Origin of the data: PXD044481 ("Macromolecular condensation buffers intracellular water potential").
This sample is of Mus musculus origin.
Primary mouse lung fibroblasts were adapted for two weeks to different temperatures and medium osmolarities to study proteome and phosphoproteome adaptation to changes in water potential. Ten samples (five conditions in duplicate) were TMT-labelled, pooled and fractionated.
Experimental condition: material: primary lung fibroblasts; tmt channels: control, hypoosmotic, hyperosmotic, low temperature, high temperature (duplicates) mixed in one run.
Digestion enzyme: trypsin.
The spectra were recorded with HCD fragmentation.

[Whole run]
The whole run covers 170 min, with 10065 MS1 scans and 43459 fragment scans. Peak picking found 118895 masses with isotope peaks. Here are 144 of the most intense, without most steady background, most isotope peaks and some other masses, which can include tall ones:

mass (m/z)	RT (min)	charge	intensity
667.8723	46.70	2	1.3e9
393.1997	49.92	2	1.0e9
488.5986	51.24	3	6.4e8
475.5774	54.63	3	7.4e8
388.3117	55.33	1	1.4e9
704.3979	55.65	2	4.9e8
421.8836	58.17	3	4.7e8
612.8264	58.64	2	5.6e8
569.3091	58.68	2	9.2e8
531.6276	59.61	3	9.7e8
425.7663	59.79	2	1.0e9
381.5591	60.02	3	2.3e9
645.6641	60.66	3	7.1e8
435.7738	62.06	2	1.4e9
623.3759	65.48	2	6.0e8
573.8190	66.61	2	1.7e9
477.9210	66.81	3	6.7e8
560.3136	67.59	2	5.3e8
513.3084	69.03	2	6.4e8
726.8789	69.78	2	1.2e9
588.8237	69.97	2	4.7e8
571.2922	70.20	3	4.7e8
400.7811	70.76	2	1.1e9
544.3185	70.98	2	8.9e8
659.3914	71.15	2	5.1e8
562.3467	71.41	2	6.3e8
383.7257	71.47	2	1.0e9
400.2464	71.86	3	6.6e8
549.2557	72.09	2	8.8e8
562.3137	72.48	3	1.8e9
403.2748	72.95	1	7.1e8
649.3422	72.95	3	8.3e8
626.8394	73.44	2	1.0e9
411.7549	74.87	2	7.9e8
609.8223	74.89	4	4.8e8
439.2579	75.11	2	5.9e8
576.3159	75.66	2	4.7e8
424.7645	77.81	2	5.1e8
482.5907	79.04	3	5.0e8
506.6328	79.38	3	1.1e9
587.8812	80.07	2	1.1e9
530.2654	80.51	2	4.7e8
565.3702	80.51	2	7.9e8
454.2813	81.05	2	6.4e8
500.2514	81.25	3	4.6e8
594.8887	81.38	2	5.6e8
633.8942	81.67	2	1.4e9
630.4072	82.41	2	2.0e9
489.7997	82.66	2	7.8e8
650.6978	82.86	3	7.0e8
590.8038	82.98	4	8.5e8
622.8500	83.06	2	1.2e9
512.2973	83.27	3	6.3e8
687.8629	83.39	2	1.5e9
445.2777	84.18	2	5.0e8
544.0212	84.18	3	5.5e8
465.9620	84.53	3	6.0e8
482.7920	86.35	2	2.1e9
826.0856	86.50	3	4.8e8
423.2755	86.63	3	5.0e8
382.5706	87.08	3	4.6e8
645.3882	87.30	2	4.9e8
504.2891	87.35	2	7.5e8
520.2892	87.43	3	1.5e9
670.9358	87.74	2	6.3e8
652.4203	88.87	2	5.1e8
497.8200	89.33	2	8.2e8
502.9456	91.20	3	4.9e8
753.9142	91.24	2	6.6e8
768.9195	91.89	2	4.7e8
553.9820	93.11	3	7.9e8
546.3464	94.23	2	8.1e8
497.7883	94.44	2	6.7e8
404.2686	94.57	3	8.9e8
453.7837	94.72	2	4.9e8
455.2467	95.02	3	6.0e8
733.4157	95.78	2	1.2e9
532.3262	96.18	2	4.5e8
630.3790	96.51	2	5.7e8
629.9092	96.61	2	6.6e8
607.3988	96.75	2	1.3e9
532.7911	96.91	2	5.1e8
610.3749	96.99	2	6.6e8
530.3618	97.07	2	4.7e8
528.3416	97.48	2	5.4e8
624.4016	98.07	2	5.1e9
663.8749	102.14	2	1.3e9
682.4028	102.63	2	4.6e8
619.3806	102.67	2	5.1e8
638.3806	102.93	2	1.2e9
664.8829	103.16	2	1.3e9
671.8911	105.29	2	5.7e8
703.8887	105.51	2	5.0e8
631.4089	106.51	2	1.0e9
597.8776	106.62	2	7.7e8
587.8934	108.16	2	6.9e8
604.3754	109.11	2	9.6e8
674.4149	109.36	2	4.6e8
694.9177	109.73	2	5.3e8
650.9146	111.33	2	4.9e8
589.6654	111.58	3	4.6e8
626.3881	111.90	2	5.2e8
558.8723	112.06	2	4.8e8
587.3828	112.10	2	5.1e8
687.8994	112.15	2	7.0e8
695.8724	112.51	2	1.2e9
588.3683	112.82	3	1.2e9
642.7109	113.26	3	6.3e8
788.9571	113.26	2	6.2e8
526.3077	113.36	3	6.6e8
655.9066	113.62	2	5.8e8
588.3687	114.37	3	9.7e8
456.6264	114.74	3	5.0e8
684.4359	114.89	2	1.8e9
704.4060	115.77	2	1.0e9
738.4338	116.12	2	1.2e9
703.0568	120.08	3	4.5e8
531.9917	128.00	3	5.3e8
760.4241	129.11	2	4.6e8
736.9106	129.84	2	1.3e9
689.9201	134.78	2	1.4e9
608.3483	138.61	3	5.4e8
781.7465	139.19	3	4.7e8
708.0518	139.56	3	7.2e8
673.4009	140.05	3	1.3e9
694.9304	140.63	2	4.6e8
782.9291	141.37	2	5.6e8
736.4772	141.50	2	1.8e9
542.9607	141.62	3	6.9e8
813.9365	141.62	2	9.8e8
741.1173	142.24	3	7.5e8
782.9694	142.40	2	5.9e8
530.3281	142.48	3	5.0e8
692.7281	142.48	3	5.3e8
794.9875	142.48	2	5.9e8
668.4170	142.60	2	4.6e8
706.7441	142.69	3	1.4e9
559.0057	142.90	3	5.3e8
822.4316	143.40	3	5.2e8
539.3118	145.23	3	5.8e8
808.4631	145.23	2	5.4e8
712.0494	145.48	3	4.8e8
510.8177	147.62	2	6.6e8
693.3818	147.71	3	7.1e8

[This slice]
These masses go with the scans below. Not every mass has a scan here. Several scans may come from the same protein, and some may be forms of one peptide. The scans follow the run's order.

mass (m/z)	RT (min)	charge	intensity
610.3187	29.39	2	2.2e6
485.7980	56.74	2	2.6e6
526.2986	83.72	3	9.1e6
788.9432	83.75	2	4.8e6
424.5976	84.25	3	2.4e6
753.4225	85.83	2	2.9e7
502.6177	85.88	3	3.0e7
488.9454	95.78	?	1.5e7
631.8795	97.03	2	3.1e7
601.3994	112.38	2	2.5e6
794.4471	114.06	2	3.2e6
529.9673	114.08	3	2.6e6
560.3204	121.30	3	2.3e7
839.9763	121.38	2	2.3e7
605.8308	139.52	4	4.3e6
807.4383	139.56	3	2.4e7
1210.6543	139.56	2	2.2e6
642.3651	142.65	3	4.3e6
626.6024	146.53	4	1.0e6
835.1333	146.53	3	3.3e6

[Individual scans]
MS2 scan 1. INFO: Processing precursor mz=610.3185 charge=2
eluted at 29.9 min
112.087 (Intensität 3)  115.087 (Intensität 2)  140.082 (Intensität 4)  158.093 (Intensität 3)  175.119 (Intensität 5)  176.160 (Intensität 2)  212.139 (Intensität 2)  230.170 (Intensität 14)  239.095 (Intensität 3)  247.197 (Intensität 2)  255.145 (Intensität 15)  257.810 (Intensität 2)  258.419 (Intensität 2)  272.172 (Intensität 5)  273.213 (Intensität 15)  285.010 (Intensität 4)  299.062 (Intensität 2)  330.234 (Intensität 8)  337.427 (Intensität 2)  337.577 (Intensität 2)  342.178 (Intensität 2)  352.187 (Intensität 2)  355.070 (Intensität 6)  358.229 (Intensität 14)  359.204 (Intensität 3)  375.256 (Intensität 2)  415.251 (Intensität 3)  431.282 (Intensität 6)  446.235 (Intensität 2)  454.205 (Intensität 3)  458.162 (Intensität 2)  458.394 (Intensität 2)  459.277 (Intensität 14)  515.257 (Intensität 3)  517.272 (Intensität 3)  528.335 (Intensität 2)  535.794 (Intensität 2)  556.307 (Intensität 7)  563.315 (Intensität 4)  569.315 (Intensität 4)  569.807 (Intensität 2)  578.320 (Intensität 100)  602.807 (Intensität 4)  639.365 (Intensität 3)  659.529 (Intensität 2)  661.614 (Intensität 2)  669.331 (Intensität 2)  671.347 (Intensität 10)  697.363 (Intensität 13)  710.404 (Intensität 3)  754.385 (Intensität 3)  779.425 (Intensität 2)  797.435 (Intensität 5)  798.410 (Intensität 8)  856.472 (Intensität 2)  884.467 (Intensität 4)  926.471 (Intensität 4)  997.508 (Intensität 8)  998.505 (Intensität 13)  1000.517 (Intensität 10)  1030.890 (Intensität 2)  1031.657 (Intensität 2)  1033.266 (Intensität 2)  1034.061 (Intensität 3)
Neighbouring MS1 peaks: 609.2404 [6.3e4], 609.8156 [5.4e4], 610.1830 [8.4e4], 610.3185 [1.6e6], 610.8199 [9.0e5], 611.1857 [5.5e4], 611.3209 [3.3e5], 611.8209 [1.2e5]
Ions assigned: imm(R-NH3) 112.087, y1-NH3 158.093, y1 175.119, intact tag 230.170, y2-NH3 255.145, y2 272.172, a1 330.234, y3-NH3 342.178, b1 358.229, y3 359.204, a2 431.282, y4 446.235, b2 459.277, y5 517.272, a3 528.335, precursor-CH4SO^2 578.320, b4-CH4SO 639.365, y7-CH4SO 697.363, b5-CH4SO 710.404, b6-CH4SO 797.435, y8-CH4SO 798.410, b7-CH4SO 884.467
Proposed peptide: [+229.1629]-QTPM[+15.9949]ASSPR
Match confidence: probable
Could also be: [+229.1629]-QTP[+15.9949]MASSPR (unlikely)
From: Heterochromatin protein 1-binding protein 3 (Hp1bp3, Q3TEA8)

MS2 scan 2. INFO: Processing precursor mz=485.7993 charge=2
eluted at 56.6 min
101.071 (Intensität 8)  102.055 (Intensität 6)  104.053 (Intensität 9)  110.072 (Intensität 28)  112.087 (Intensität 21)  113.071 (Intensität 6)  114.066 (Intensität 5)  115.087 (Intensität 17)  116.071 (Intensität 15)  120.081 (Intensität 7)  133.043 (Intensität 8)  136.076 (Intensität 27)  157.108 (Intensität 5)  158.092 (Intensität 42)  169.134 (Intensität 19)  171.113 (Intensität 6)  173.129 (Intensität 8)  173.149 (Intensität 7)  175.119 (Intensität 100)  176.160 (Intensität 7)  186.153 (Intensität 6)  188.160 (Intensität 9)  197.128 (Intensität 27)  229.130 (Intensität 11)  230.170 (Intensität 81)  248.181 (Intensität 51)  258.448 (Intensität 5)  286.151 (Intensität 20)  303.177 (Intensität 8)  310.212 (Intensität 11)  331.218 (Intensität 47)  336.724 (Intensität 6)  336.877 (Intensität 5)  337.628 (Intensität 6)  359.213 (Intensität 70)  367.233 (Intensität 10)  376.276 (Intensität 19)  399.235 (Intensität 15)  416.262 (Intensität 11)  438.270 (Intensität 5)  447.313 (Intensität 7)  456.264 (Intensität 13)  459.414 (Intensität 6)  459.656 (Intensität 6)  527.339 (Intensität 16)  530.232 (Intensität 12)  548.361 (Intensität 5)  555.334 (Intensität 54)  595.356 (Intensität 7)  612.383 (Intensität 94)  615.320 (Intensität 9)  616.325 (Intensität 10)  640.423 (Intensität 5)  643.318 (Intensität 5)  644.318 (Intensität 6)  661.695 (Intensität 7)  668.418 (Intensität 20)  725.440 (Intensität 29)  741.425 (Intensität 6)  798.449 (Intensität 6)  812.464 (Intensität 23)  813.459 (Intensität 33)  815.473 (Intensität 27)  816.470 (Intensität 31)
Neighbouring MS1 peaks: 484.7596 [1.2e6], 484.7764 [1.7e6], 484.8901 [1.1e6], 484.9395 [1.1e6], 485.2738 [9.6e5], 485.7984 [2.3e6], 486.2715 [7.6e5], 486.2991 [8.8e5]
Ions assigned: imm(E) 102.055, imm(R-NH3) 112.087, y1-H2O 157.108, y1-NH3 158.092, int(PV-CO) 169.134, int(IG) 171.113, y1 175.119, int(PV) 197.128, y2-NH3 229.130, intact tag 230.170, y3-NH3 286.151, y3 303.177, int(PVI) 310.212, a1 331.218, b1 359.213, int(PVIG) 367.233, y4-NH3 399.235, y4 416.262, int(PVIGA) 438.270, b2 456.264, a3 527.339, b3 555.334, y6-NH3 595.356, y6 612.383, a4 640.423, b4 668.418, b5 725.440
Proposed peptide: [+229.1629]-EPVIGAR
Match confidence: confident
From: Chitinase domain-containing protein 1 (Chid1, Q922Q9)

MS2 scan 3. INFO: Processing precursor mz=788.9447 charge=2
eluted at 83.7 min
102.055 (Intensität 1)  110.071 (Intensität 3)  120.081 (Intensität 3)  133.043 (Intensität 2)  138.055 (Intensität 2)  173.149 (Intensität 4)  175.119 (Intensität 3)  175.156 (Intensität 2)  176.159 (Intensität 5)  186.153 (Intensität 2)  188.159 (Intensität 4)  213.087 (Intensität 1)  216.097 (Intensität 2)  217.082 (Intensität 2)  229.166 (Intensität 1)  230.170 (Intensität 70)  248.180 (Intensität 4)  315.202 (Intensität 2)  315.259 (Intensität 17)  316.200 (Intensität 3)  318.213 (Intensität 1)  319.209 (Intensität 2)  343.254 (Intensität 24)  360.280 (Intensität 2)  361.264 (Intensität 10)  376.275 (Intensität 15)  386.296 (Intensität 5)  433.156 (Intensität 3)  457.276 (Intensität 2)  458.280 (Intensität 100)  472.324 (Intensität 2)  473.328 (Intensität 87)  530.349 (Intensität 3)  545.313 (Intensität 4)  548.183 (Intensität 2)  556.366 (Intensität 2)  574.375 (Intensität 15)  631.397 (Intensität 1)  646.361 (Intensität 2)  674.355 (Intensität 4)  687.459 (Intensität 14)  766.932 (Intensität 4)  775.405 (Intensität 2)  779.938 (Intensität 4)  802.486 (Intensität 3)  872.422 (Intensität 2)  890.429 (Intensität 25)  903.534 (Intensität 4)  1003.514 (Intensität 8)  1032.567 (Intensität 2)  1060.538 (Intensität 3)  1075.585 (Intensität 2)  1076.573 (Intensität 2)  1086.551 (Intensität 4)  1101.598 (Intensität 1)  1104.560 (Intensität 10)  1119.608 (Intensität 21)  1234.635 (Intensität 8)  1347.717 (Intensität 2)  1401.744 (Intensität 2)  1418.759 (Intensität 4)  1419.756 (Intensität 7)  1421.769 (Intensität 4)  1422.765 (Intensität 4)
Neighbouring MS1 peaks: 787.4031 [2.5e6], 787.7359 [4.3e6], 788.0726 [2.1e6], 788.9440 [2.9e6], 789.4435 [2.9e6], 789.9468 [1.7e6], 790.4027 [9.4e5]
Ions assigned: imm(E) 102.055, int(SE) 217.082, intact tag 230.170, a1 315.259, b1 343.254, y1 376.275, int(N[+0.9840]SET) 433.156, b2 458.280, y2 473.328, b3 545.313, y3-H2O 556.366, y3 574.375, a4 646.361, b4 674.355, y4 687.459, b5 775.405, precursor-H2O^2 779.938, y5 802.486, b6-H2O 872.422, b6 890.429, y6 903.534, b7 1003.514, y7 1032.567, a8 1076.573, b8-H2O 1086.551, y8-H2O 1101.598, b8 1104.560, y8 1119.608, y9 1234.635
Proposed peptide: [+229.1629]-LN[+0.9840]SETDITPK[+229.1629]
Match confidence: confident
From: Myoferlin (Myof, Q69ZN7)

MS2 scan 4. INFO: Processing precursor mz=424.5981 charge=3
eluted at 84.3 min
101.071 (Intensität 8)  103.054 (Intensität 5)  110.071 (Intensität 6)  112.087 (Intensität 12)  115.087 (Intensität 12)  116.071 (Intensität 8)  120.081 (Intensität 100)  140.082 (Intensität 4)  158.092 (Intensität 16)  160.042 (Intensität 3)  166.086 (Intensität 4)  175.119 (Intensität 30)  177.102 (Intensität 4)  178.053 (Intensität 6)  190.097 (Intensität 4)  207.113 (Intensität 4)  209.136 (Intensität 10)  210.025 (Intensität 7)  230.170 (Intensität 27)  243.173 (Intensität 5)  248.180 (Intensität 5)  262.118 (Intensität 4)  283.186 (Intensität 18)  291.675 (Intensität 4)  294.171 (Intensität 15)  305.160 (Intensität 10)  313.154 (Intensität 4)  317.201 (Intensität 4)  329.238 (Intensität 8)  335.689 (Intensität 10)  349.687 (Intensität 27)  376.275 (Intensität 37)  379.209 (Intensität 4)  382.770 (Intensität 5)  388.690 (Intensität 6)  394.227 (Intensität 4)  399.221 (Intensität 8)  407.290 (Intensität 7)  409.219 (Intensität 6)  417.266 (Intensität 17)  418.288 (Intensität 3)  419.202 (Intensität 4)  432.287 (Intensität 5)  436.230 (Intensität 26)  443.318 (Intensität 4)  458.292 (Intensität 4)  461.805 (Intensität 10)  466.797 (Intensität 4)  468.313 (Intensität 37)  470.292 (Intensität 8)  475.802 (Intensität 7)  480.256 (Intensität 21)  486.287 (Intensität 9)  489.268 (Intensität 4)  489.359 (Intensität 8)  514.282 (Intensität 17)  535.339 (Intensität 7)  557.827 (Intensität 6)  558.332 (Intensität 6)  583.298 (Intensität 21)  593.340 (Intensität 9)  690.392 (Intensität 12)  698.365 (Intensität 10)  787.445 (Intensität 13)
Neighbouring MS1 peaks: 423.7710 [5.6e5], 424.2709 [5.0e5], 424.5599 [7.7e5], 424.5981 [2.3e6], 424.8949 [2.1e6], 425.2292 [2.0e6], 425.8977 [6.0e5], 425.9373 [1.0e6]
Ions assigned: imm(R-NH3) 112.087, imm(F) 120.081, y1-NH3 158.092, y1 175.119, intact tag 230.170, b2^2 243.173, b3-NH3^2 283.186, y2-NH3 305.160, b1 329.238, y7^2 394.227, y3 409.219, b6^2 432.287, b7-H2O^2 466.797, b2-NH3 468.313, b7^2 475.802, y4 480.256, y5 593.340, y6 690.392, y7 787.445
Proposed peptide: [+229.1629]-VRPPLASFR
Match confidence: confident
From: Chloride channel protein 2 (Clcn2, Q9R0A1)

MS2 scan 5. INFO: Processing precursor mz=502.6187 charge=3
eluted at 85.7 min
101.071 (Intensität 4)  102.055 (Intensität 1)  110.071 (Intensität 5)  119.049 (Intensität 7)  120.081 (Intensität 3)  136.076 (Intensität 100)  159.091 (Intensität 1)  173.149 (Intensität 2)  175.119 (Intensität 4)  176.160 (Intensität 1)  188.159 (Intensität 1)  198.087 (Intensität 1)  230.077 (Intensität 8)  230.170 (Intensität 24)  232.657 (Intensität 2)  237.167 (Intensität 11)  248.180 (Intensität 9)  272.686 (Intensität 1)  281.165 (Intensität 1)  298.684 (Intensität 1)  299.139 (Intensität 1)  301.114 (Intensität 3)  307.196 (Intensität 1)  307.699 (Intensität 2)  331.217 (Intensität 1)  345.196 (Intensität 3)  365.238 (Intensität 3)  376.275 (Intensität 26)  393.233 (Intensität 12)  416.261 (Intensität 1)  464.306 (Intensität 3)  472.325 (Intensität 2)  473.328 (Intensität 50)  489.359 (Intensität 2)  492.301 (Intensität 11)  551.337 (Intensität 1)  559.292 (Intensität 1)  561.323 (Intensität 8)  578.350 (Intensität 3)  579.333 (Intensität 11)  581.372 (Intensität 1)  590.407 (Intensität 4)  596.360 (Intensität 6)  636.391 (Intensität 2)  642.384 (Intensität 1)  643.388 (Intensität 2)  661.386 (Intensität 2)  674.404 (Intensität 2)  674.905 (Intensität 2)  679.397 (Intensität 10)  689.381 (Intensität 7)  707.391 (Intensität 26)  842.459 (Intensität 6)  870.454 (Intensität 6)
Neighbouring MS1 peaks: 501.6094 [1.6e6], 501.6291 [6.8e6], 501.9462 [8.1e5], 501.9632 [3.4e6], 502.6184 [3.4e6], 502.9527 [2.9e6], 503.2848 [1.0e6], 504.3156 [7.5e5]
Ions assigned: imm(Q) 101.071, imm(Y) 136.076, intact tag 230.170, y2^2 237.167, a1 365.238, y1 376.275, b1 393.233, a2 464.306, y2 473.328, b2 492.301, a3 551.337, b3-H2O 561.323, b3 579.333, y3 636.391, a4 679.397, b4-H2O 689.381, b4 707.391, a5 842.459, b5 870.454
Proposed peptide: [+229.1629]-YVSQYYPK[+229.1629]
Match confidence: confident
From: Heterochromatin protein 1-binding protein 3 (Hp1bp3, Q3TEA8)

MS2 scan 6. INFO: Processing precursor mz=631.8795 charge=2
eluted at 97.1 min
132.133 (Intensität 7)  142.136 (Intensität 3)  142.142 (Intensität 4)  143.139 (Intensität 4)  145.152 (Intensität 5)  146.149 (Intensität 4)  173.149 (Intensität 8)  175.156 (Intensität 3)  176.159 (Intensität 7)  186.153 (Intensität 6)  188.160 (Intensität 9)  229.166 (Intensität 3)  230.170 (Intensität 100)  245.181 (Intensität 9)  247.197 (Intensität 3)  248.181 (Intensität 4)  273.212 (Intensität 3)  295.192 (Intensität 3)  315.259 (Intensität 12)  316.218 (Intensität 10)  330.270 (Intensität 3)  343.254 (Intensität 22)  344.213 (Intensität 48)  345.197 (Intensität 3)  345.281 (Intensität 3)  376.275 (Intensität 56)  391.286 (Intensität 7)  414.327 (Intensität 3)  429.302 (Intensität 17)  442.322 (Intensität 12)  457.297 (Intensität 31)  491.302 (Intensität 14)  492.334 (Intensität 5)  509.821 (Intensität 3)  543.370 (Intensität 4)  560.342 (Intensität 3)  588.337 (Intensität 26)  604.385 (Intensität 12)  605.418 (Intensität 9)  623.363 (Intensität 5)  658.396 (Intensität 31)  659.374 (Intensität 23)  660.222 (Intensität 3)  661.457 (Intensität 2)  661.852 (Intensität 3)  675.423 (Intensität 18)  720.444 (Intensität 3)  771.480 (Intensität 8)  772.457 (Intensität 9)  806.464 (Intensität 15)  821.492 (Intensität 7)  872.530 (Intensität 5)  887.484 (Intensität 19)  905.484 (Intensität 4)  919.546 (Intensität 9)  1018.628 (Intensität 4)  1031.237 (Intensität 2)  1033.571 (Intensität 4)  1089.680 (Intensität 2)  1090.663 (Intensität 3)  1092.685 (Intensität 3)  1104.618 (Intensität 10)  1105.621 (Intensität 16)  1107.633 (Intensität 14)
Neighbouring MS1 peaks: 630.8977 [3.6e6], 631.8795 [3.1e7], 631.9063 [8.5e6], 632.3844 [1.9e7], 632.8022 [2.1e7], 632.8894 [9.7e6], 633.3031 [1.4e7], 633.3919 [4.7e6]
Ions assigned: intact tag 230.170, a1 316.218, b1 344.213, y1 376.275, a2 429.302, b2 457.297, y2 491.302, a3 560.342, b3 588.337, y3 604.385, precursor-NH3^2 623.363, y4-NH3 658.396, b4 659.374, y4 675.423, b5 772.457, y5 806.464, b6 887.484, y6 919.546
Proposed peptide: [+229.1629]-NLMALDK[+229.1629]
Match confidence: confident
From: Myoferlin (Myof, Q69ZN7)

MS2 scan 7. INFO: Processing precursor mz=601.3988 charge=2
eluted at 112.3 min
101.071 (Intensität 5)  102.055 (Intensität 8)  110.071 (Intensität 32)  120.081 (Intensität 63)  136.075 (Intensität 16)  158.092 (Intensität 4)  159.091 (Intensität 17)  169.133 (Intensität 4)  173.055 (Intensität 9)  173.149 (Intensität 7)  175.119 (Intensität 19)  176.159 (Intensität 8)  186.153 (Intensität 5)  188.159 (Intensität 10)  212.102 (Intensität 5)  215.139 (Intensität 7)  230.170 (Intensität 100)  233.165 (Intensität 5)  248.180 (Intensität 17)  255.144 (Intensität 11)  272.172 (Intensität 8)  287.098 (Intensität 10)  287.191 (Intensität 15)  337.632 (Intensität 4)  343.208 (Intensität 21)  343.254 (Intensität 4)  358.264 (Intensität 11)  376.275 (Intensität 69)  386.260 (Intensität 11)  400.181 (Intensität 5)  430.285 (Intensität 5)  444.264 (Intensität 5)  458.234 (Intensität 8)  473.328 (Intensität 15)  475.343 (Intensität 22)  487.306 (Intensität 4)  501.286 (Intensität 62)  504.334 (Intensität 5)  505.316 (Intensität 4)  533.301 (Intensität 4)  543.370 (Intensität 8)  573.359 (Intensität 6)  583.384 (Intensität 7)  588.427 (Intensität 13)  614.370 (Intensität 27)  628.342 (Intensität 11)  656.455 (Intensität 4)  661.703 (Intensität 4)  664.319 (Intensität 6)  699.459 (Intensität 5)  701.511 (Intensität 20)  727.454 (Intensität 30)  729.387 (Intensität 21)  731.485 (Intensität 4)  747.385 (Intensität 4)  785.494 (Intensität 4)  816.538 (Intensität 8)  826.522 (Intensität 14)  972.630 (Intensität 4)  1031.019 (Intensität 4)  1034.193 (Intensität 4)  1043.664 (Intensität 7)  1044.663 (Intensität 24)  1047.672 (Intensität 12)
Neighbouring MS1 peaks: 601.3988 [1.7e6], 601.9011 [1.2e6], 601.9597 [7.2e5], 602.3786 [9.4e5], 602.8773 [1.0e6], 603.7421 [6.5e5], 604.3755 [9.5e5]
Ions assigned: intact tag 230.170, b1 287.191, a2 358.264, y1 376.275, b2 386.260, y2 475.343, b3 501.286, y3 588.427, b4 614.370, a5 699.459, y4 701.511, b5 727.454, y5 816.538, b6 826.522
Proposed peptide: [+229.1629]-GVDLLVK[+229.1629]
Match confidence: confident
From: Inhibitor of Bruton tyrosine kinase (Ibtk, Q6ZPR6)

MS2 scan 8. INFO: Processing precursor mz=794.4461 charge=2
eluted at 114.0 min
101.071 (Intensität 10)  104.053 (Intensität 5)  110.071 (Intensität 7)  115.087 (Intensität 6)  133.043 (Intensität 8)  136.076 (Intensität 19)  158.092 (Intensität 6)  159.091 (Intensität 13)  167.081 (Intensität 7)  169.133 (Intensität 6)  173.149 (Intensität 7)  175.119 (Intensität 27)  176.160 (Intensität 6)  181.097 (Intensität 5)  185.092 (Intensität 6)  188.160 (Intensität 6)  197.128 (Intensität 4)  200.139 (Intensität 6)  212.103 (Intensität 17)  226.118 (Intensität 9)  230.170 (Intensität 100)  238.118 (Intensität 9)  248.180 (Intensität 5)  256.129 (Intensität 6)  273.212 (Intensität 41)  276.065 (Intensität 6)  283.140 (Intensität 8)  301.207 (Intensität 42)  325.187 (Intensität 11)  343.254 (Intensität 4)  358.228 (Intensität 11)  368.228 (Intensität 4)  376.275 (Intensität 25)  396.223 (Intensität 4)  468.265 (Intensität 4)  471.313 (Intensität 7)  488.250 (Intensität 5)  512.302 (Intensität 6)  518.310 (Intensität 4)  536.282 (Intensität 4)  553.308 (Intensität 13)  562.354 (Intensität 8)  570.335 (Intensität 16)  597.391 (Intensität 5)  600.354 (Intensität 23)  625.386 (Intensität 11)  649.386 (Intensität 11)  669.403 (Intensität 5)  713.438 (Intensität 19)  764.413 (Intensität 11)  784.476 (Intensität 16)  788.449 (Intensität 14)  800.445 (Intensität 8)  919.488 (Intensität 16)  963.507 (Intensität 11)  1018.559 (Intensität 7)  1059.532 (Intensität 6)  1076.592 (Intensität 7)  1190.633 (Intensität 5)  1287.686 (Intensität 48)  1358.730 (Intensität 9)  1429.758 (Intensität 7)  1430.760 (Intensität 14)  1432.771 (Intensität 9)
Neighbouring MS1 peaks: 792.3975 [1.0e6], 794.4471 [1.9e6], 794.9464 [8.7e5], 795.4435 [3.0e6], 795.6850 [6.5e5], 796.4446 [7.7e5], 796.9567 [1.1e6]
Ions assigned: imm(Q) 101.071, imm(M) 104.053, imm(Y) 136.076, y1-NH3 158.092, y1 175.119, intact tag 230.170, a1 273.212, int(PQG) 283.140, b1 301.207, int(PNL) 325.187, int(PQGI) 396.223, int(PNLY) 488.250, b3 512.302, y5-NH3 553.308, y5 570.335, a4 597.391, b4 625.386, y6 669.403, b5 788.449, y7 800.445, b6 919.488, y8 963.507, b7 1018.559, y9 1076.592, y10 1190.633, y11 1287.686
Proposed peptide: [+229.1629]-APNLYMVPQGIR
Match confidence: confident
From: Myoferlin (Myof, Q69ZN7)

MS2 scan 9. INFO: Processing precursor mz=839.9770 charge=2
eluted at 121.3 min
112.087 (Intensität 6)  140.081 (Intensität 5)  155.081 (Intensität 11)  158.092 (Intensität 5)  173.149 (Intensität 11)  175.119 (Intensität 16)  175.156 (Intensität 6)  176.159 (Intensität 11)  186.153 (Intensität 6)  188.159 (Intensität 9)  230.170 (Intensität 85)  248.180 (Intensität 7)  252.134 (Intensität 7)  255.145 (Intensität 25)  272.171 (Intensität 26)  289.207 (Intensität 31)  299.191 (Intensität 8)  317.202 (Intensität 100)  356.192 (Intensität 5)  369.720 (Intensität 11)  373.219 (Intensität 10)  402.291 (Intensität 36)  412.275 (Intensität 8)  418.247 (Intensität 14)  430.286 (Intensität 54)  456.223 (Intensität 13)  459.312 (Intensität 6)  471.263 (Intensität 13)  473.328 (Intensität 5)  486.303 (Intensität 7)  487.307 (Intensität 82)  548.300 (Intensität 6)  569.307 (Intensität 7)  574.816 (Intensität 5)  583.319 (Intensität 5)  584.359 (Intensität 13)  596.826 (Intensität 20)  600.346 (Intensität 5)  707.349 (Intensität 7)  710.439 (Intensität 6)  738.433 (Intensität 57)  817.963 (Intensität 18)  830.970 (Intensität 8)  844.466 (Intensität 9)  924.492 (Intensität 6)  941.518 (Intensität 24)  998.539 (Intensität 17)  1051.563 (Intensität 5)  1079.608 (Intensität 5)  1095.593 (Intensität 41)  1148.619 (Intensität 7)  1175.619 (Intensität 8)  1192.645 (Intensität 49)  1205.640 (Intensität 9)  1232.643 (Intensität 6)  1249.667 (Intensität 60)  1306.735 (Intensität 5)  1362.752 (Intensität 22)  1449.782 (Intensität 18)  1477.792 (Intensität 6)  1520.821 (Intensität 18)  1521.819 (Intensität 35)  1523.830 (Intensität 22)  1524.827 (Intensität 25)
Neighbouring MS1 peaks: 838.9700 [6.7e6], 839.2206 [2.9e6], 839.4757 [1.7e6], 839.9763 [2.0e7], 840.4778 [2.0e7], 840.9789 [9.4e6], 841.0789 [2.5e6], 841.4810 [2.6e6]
Ions assigned: imm(R-NH3) 112.087, int(GP) 155.081, y1-NH3 158.092, y1 175.119, intact tag 230.170, int(GPP) 252.134, y2-NH3 255.145, y2 272.171, a1 289.207, b1 317.202, y3-NH3 356.192, y3 373.219, a2 402.291, b2-H2O 412.275, b2 430.286, int(PPFN) 456.223, a3 459.312, y8^2 471.263, y4 486.303, b3 487.307, y10^2 548.300, int(PPFNI) 569.307, y5-NH3 583.319, b4 584.359, y11^2 596.826, y5 600.346, a6 710.439, b6 738.433, precursor-H2O^2 830.970, y7 844.466, y8-NH3 924.492, y8 941.518, y9 998.539, b9 1079.608, y10 1095.593, y11 1192.645, y12-NH3 1232.643, y12 1249.667, b11 1306.735, y13 1362.752
Proposed peptide: [+229.1629]-SLGPPGPPFNITPR
Match confidence: confident
From: Myoferlin (Myof, Q69ZN7)

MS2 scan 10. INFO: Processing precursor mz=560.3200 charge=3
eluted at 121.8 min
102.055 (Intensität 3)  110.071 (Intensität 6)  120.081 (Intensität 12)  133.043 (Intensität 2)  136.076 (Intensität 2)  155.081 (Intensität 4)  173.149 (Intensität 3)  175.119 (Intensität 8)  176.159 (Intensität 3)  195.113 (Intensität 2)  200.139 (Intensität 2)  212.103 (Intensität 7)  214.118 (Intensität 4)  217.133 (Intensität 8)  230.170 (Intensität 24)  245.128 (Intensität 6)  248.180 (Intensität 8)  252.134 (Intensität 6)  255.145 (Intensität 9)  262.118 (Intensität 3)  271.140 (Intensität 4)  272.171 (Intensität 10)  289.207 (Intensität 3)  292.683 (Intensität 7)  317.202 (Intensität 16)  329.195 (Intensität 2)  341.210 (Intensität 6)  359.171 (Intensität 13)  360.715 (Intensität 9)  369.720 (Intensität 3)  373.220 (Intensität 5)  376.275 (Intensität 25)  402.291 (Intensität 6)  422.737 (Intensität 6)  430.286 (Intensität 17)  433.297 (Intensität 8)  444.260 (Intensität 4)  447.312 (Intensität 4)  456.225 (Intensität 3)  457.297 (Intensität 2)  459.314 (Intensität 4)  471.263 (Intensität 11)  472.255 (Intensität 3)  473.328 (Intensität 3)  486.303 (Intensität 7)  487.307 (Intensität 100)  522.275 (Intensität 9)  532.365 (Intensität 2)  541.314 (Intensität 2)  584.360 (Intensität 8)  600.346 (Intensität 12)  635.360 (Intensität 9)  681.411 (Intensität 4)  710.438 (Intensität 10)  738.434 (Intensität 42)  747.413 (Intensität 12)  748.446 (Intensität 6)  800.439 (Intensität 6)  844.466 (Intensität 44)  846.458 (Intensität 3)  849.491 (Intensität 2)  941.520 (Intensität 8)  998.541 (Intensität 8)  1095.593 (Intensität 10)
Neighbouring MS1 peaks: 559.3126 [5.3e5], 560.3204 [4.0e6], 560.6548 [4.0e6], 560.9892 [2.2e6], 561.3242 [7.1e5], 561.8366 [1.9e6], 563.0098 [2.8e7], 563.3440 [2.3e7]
Same neutral mass as scan 9, at another charge and at about the same time. Recurring here: scan 9's y3, y4, y5, y7, y8, y8^2, y9 and y10.
Ions assigned: imm(F) 120.081, int(GP) 155.081, y1 175.119, int(PP) 195.113, int(PF-CO) 217.133, intact tag 230.170, int(PF) 245.128, int(GPP) 252.134, y2-NH3 255.145, int(FN) 262.118, y2 272.171, a1 289.207, b1 317.202, int(PFN) 359.171, y3 373.220, a2 402.291, y7^2 422.737, b2 430.286, int(PPFN) 456.225, a3 459.314, y8^2 471.263, int(PFNI) 472.255, y4 486.303, b3 487.307, b4 584.360, y5 600.346, b5 681.411, a6 710.438, b6 738.434, y6 747.413, y7 844.466, y8 941.520, y9 998.541, y10 1095.593
Proposed peptide: [+229.1629]-SLGPPGPPFNITPR
Match confidence: confident
From: Myoferlin (Myof, Q69ZN7)

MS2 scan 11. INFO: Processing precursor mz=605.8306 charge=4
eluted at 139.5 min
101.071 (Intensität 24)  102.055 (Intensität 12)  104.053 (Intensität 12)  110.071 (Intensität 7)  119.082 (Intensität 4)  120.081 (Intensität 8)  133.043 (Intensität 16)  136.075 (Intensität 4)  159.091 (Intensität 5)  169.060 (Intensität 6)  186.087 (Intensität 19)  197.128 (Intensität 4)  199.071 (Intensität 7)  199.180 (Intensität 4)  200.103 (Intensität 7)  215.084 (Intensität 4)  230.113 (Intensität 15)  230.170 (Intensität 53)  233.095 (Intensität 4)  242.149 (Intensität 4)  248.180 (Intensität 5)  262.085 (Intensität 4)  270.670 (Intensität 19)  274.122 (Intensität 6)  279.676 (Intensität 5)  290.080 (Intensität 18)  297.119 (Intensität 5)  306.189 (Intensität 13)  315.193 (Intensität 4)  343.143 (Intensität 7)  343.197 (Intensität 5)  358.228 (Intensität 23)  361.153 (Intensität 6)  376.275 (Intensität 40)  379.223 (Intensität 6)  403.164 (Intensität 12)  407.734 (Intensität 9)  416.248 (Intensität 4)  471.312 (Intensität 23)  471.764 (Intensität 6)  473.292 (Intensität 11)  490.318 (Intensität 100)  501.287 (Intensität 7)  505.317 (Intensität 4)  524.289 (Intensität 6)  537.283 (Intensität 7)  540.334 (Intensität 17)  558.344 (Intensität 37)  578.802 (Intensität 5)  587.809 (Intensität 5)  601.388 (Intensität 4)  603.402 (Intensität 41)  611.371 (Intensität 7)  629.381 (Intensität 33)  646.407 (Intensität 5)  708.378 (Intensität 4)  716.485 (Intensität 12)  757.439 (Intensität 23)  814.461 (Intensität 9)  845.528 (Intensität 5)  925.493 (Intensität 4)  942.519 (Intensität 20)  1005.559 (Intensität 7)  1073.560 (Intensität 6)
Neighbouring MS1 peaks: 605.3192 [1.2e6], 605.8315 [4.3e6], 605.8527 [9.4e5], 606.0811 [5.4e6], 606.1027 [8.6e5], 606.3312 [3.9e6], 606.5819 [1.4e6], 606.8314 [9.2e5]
Ions assigned: imm(Q) 101.071, imm(E) 102.055, imm(M) 104.053, imm(C(cam)) 133.043, int(QG) 186.087, int(AQ) 200.103, int(MT-H2O) 215.084, int(TQ) 230.113, intact tag 230.170, int(MT) 233.095, int(QL) 242.149, int(C[+57.0215]E-CO) 262.085, int(LC[+57.0215]) 274.122, int(C[+57.0215]E) 290.080, int(QMT-H2O) 343.143, int(TQL) 343.197, b1 358.228, int(QMT) 361.153, y1 376.275, int(LC[+57.0215]E) 403.164, b2 471.312, y2-NH3 473.292, y2 490.318, b3-H2O 540.334, b3 558.344, a4 601.388, y3 603.402, b4-H2O 611.371, b4 629.381, y4 716.485, b5 757.439, b6 814.461, y5 845.528, b7-NH3 925.493, b7 942.519, y6 1005.559, b8 1073.560
Proposed peptide: [+229.1629]-QLSAQGQMTQLC[+57.0215]ELINK[+229.1629]
Match confidence: confident
From: COP9 signalosome complex subunit 3 (Cops3, O88543)

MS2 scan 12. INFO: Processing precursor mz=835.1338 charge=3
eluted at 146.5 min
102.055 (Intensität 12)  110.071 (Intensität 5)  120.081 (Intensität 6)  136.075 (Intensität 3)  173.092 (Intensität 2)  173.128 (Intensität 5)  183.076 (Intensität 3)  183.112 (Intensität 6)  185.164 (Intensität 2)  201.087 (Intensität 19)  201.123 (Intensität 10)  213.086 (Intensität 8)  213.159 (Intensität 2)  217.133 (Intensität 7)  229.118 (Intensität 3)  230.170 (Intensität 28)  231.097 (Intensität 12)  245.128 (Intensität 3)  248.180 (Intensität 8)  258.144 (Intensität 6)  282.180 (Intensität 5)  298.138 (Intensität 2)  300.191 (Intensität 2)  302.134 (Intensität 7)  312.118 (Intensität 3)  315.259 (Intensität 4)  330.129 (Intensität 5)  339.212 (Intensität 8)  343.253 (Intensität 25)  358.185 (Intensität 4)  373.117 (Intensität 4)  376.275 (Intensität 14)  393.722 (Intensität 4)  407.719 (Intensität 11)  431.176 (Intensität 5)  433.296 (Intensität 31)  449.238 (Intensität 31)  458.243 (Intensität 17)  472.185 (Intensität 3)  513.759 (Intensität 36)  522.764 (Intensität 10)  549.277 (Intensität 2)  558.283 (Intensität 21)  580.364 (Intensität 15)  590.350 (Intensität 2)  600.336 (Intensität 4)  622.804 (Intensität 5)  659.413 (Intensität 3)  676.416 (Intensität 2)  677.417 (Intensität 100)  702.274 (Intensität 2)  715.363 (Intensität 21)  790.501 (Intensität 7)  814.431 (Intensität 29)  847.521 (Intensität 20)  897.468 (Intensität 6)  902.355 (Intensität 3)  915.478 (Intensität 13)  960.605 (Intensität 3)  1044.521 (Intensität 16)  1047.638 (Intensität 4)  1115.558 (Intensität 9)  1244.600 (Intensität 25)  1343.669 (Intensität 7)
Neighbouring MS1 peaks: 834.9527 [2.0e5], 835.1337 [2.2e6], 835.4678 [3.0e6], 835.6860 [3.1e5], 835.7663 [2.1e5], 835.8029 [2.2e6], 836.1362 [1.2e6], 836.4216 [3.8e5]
Ions assigned: imm(E) 102.055, imm(F) 120.081, int(EA-CO) 173.092, int(VT-CO) 173.128, int(EA-H2O) 183.076, int(VT-H2O) 183.112, int(VI-CO) 185.164, int(EA) 201.087, int(VT) 201.123, int(TE-H2O) 213.086, int(VI) 213.159, int(PF-CO) 217.133, int(EV) 229.118, intact tag 230.170, int(TE) 231.097, int(PF) 245.128, int(SLG) 258.144, int(VIS-H2O) 282.180, int(VIS) 300.191, int(TEA) 302.134, int(EAE-H2O) 312.118, a1 315.259, int(EAE) 330.129, y4^2 339.212, b1 343.253, int(PC[+57.0215]D) 373.117, y1 376.275, int(TEAE) 431.176, y2 433.296, int(PC[+57.0215]DV) 472.185, y3 580.364, b3 600.336, y4 677.417, int(PC[+57.0215]DVTE) 702.274, b4 715.363, y5 790.501, b5 814.431, y6 847.521, b6-H2O 897.468, b6 915.478, y7 960.605, b7 1044.521, y8 1047.638, b8 1115.558, b9 1244.600, b10 1343.669
Proposed peptide: [+229.1629]-IPC[+57.0215]DVTEAEVISLGLPFGK[+229.1629]
Match confidence: confident
From: Polypyrimidine tract-binding protein 3 (Ptbp3, Q8BHD7)

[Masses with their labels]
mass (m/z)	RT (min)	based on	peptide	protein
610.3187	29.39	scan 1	[+229.1629]-QTPM[+15.9949]ASSPR (site uncertain)	Hp1bp3
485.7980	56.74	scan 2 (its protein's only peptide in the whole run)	[+229.1629]-EPVIGAR	Chid1 (rests on one peptide)
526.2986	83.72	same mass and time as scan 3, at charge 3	[+229.1629]-LN[+0.9840]SETDITPK[+229.1629]	Myof
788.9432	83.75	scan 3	[+229.1629]-LN[+0.9840]SETDITPK[+229.1629]	Myof
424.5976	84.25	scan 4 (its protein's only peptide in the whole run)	[+229.1629]-VRPPLASFR	Clcn2 (rests on one peptide)
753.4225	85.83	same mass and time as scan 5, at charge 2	[+229.1629]-YVSQYYPK[+229.1629]	Hp1bp3
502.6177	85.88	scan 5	[+229.1629]-YVSQYYPK[+229.1629]	Hp1bp3
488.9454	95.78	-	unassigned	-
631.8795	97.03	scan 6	[+229.1629]-NLMALDK[+229.1629]	Myof
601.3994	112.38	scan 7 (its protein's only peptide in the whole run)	[+229.1629]-GVDLLVK[+229.1629]	Ibtk (rests on one peptide)
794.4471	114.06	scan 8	[+229.1629]-APNLYMVPQGIR	Myof
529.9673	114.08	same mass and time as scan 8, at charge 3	[+229.1629]-APNLYMVPQGIR	Myof
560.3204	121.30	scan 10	[+229.1629]-SLGPPGPPFNITPR	Myof
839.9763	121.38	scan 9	[+229.1629]-SLGPPGPPFNITPR	Myof
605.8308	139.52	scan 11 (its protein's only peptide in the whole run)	[+229.1629]-QLSAQGQMTQLC[+57.0215]ELINK[+229.1629]	Cops3 (rests on one peptide)
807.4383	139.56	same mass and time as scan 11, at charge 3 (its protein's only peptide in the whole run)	[+229.1629]-QLSAQGQMTQLC[+57.0215]ELINK[+229.1629]	Cops3 (rests on one peptide)
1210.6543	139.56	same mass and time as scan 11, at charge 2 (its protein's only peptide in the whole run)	[+229.1629]-QLSAQGQMTQLC[+57.0215]ELINK[+229.1629]	Cops3 (rests on one peptide)
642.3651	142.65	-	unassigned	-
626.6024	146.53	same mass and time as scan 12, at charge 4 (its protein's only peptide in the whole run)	[+229.1629]-IPC[+57.0215]DVTEAEVISLGLPFGK[+229.1629]	Ptbp3 (rests on one peptide)
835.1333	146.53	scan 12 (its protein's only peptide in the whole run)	[+229.1629]-IPC[+57.0215]DVTEAEVISLGLPFGK[+229.1629]	Ptbp3 (rests on one peptide)

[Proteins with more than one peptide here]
- Scans 1 and 5: 2 peptides of Heterochromatin protein 1-binding protein 3 (Hp1bp3, Q3TEA8). These scans cover residues 152-160 and 284-291 of its 554 residues.
- Scans 3, 6, 8, 9 and 10: 4 peptides of Myoferlin (Myof, Q69ZN7). These scans cover residues 1137-1143, 1225-1234, 1274-1285 and 1757-1770 of its 2048 residues.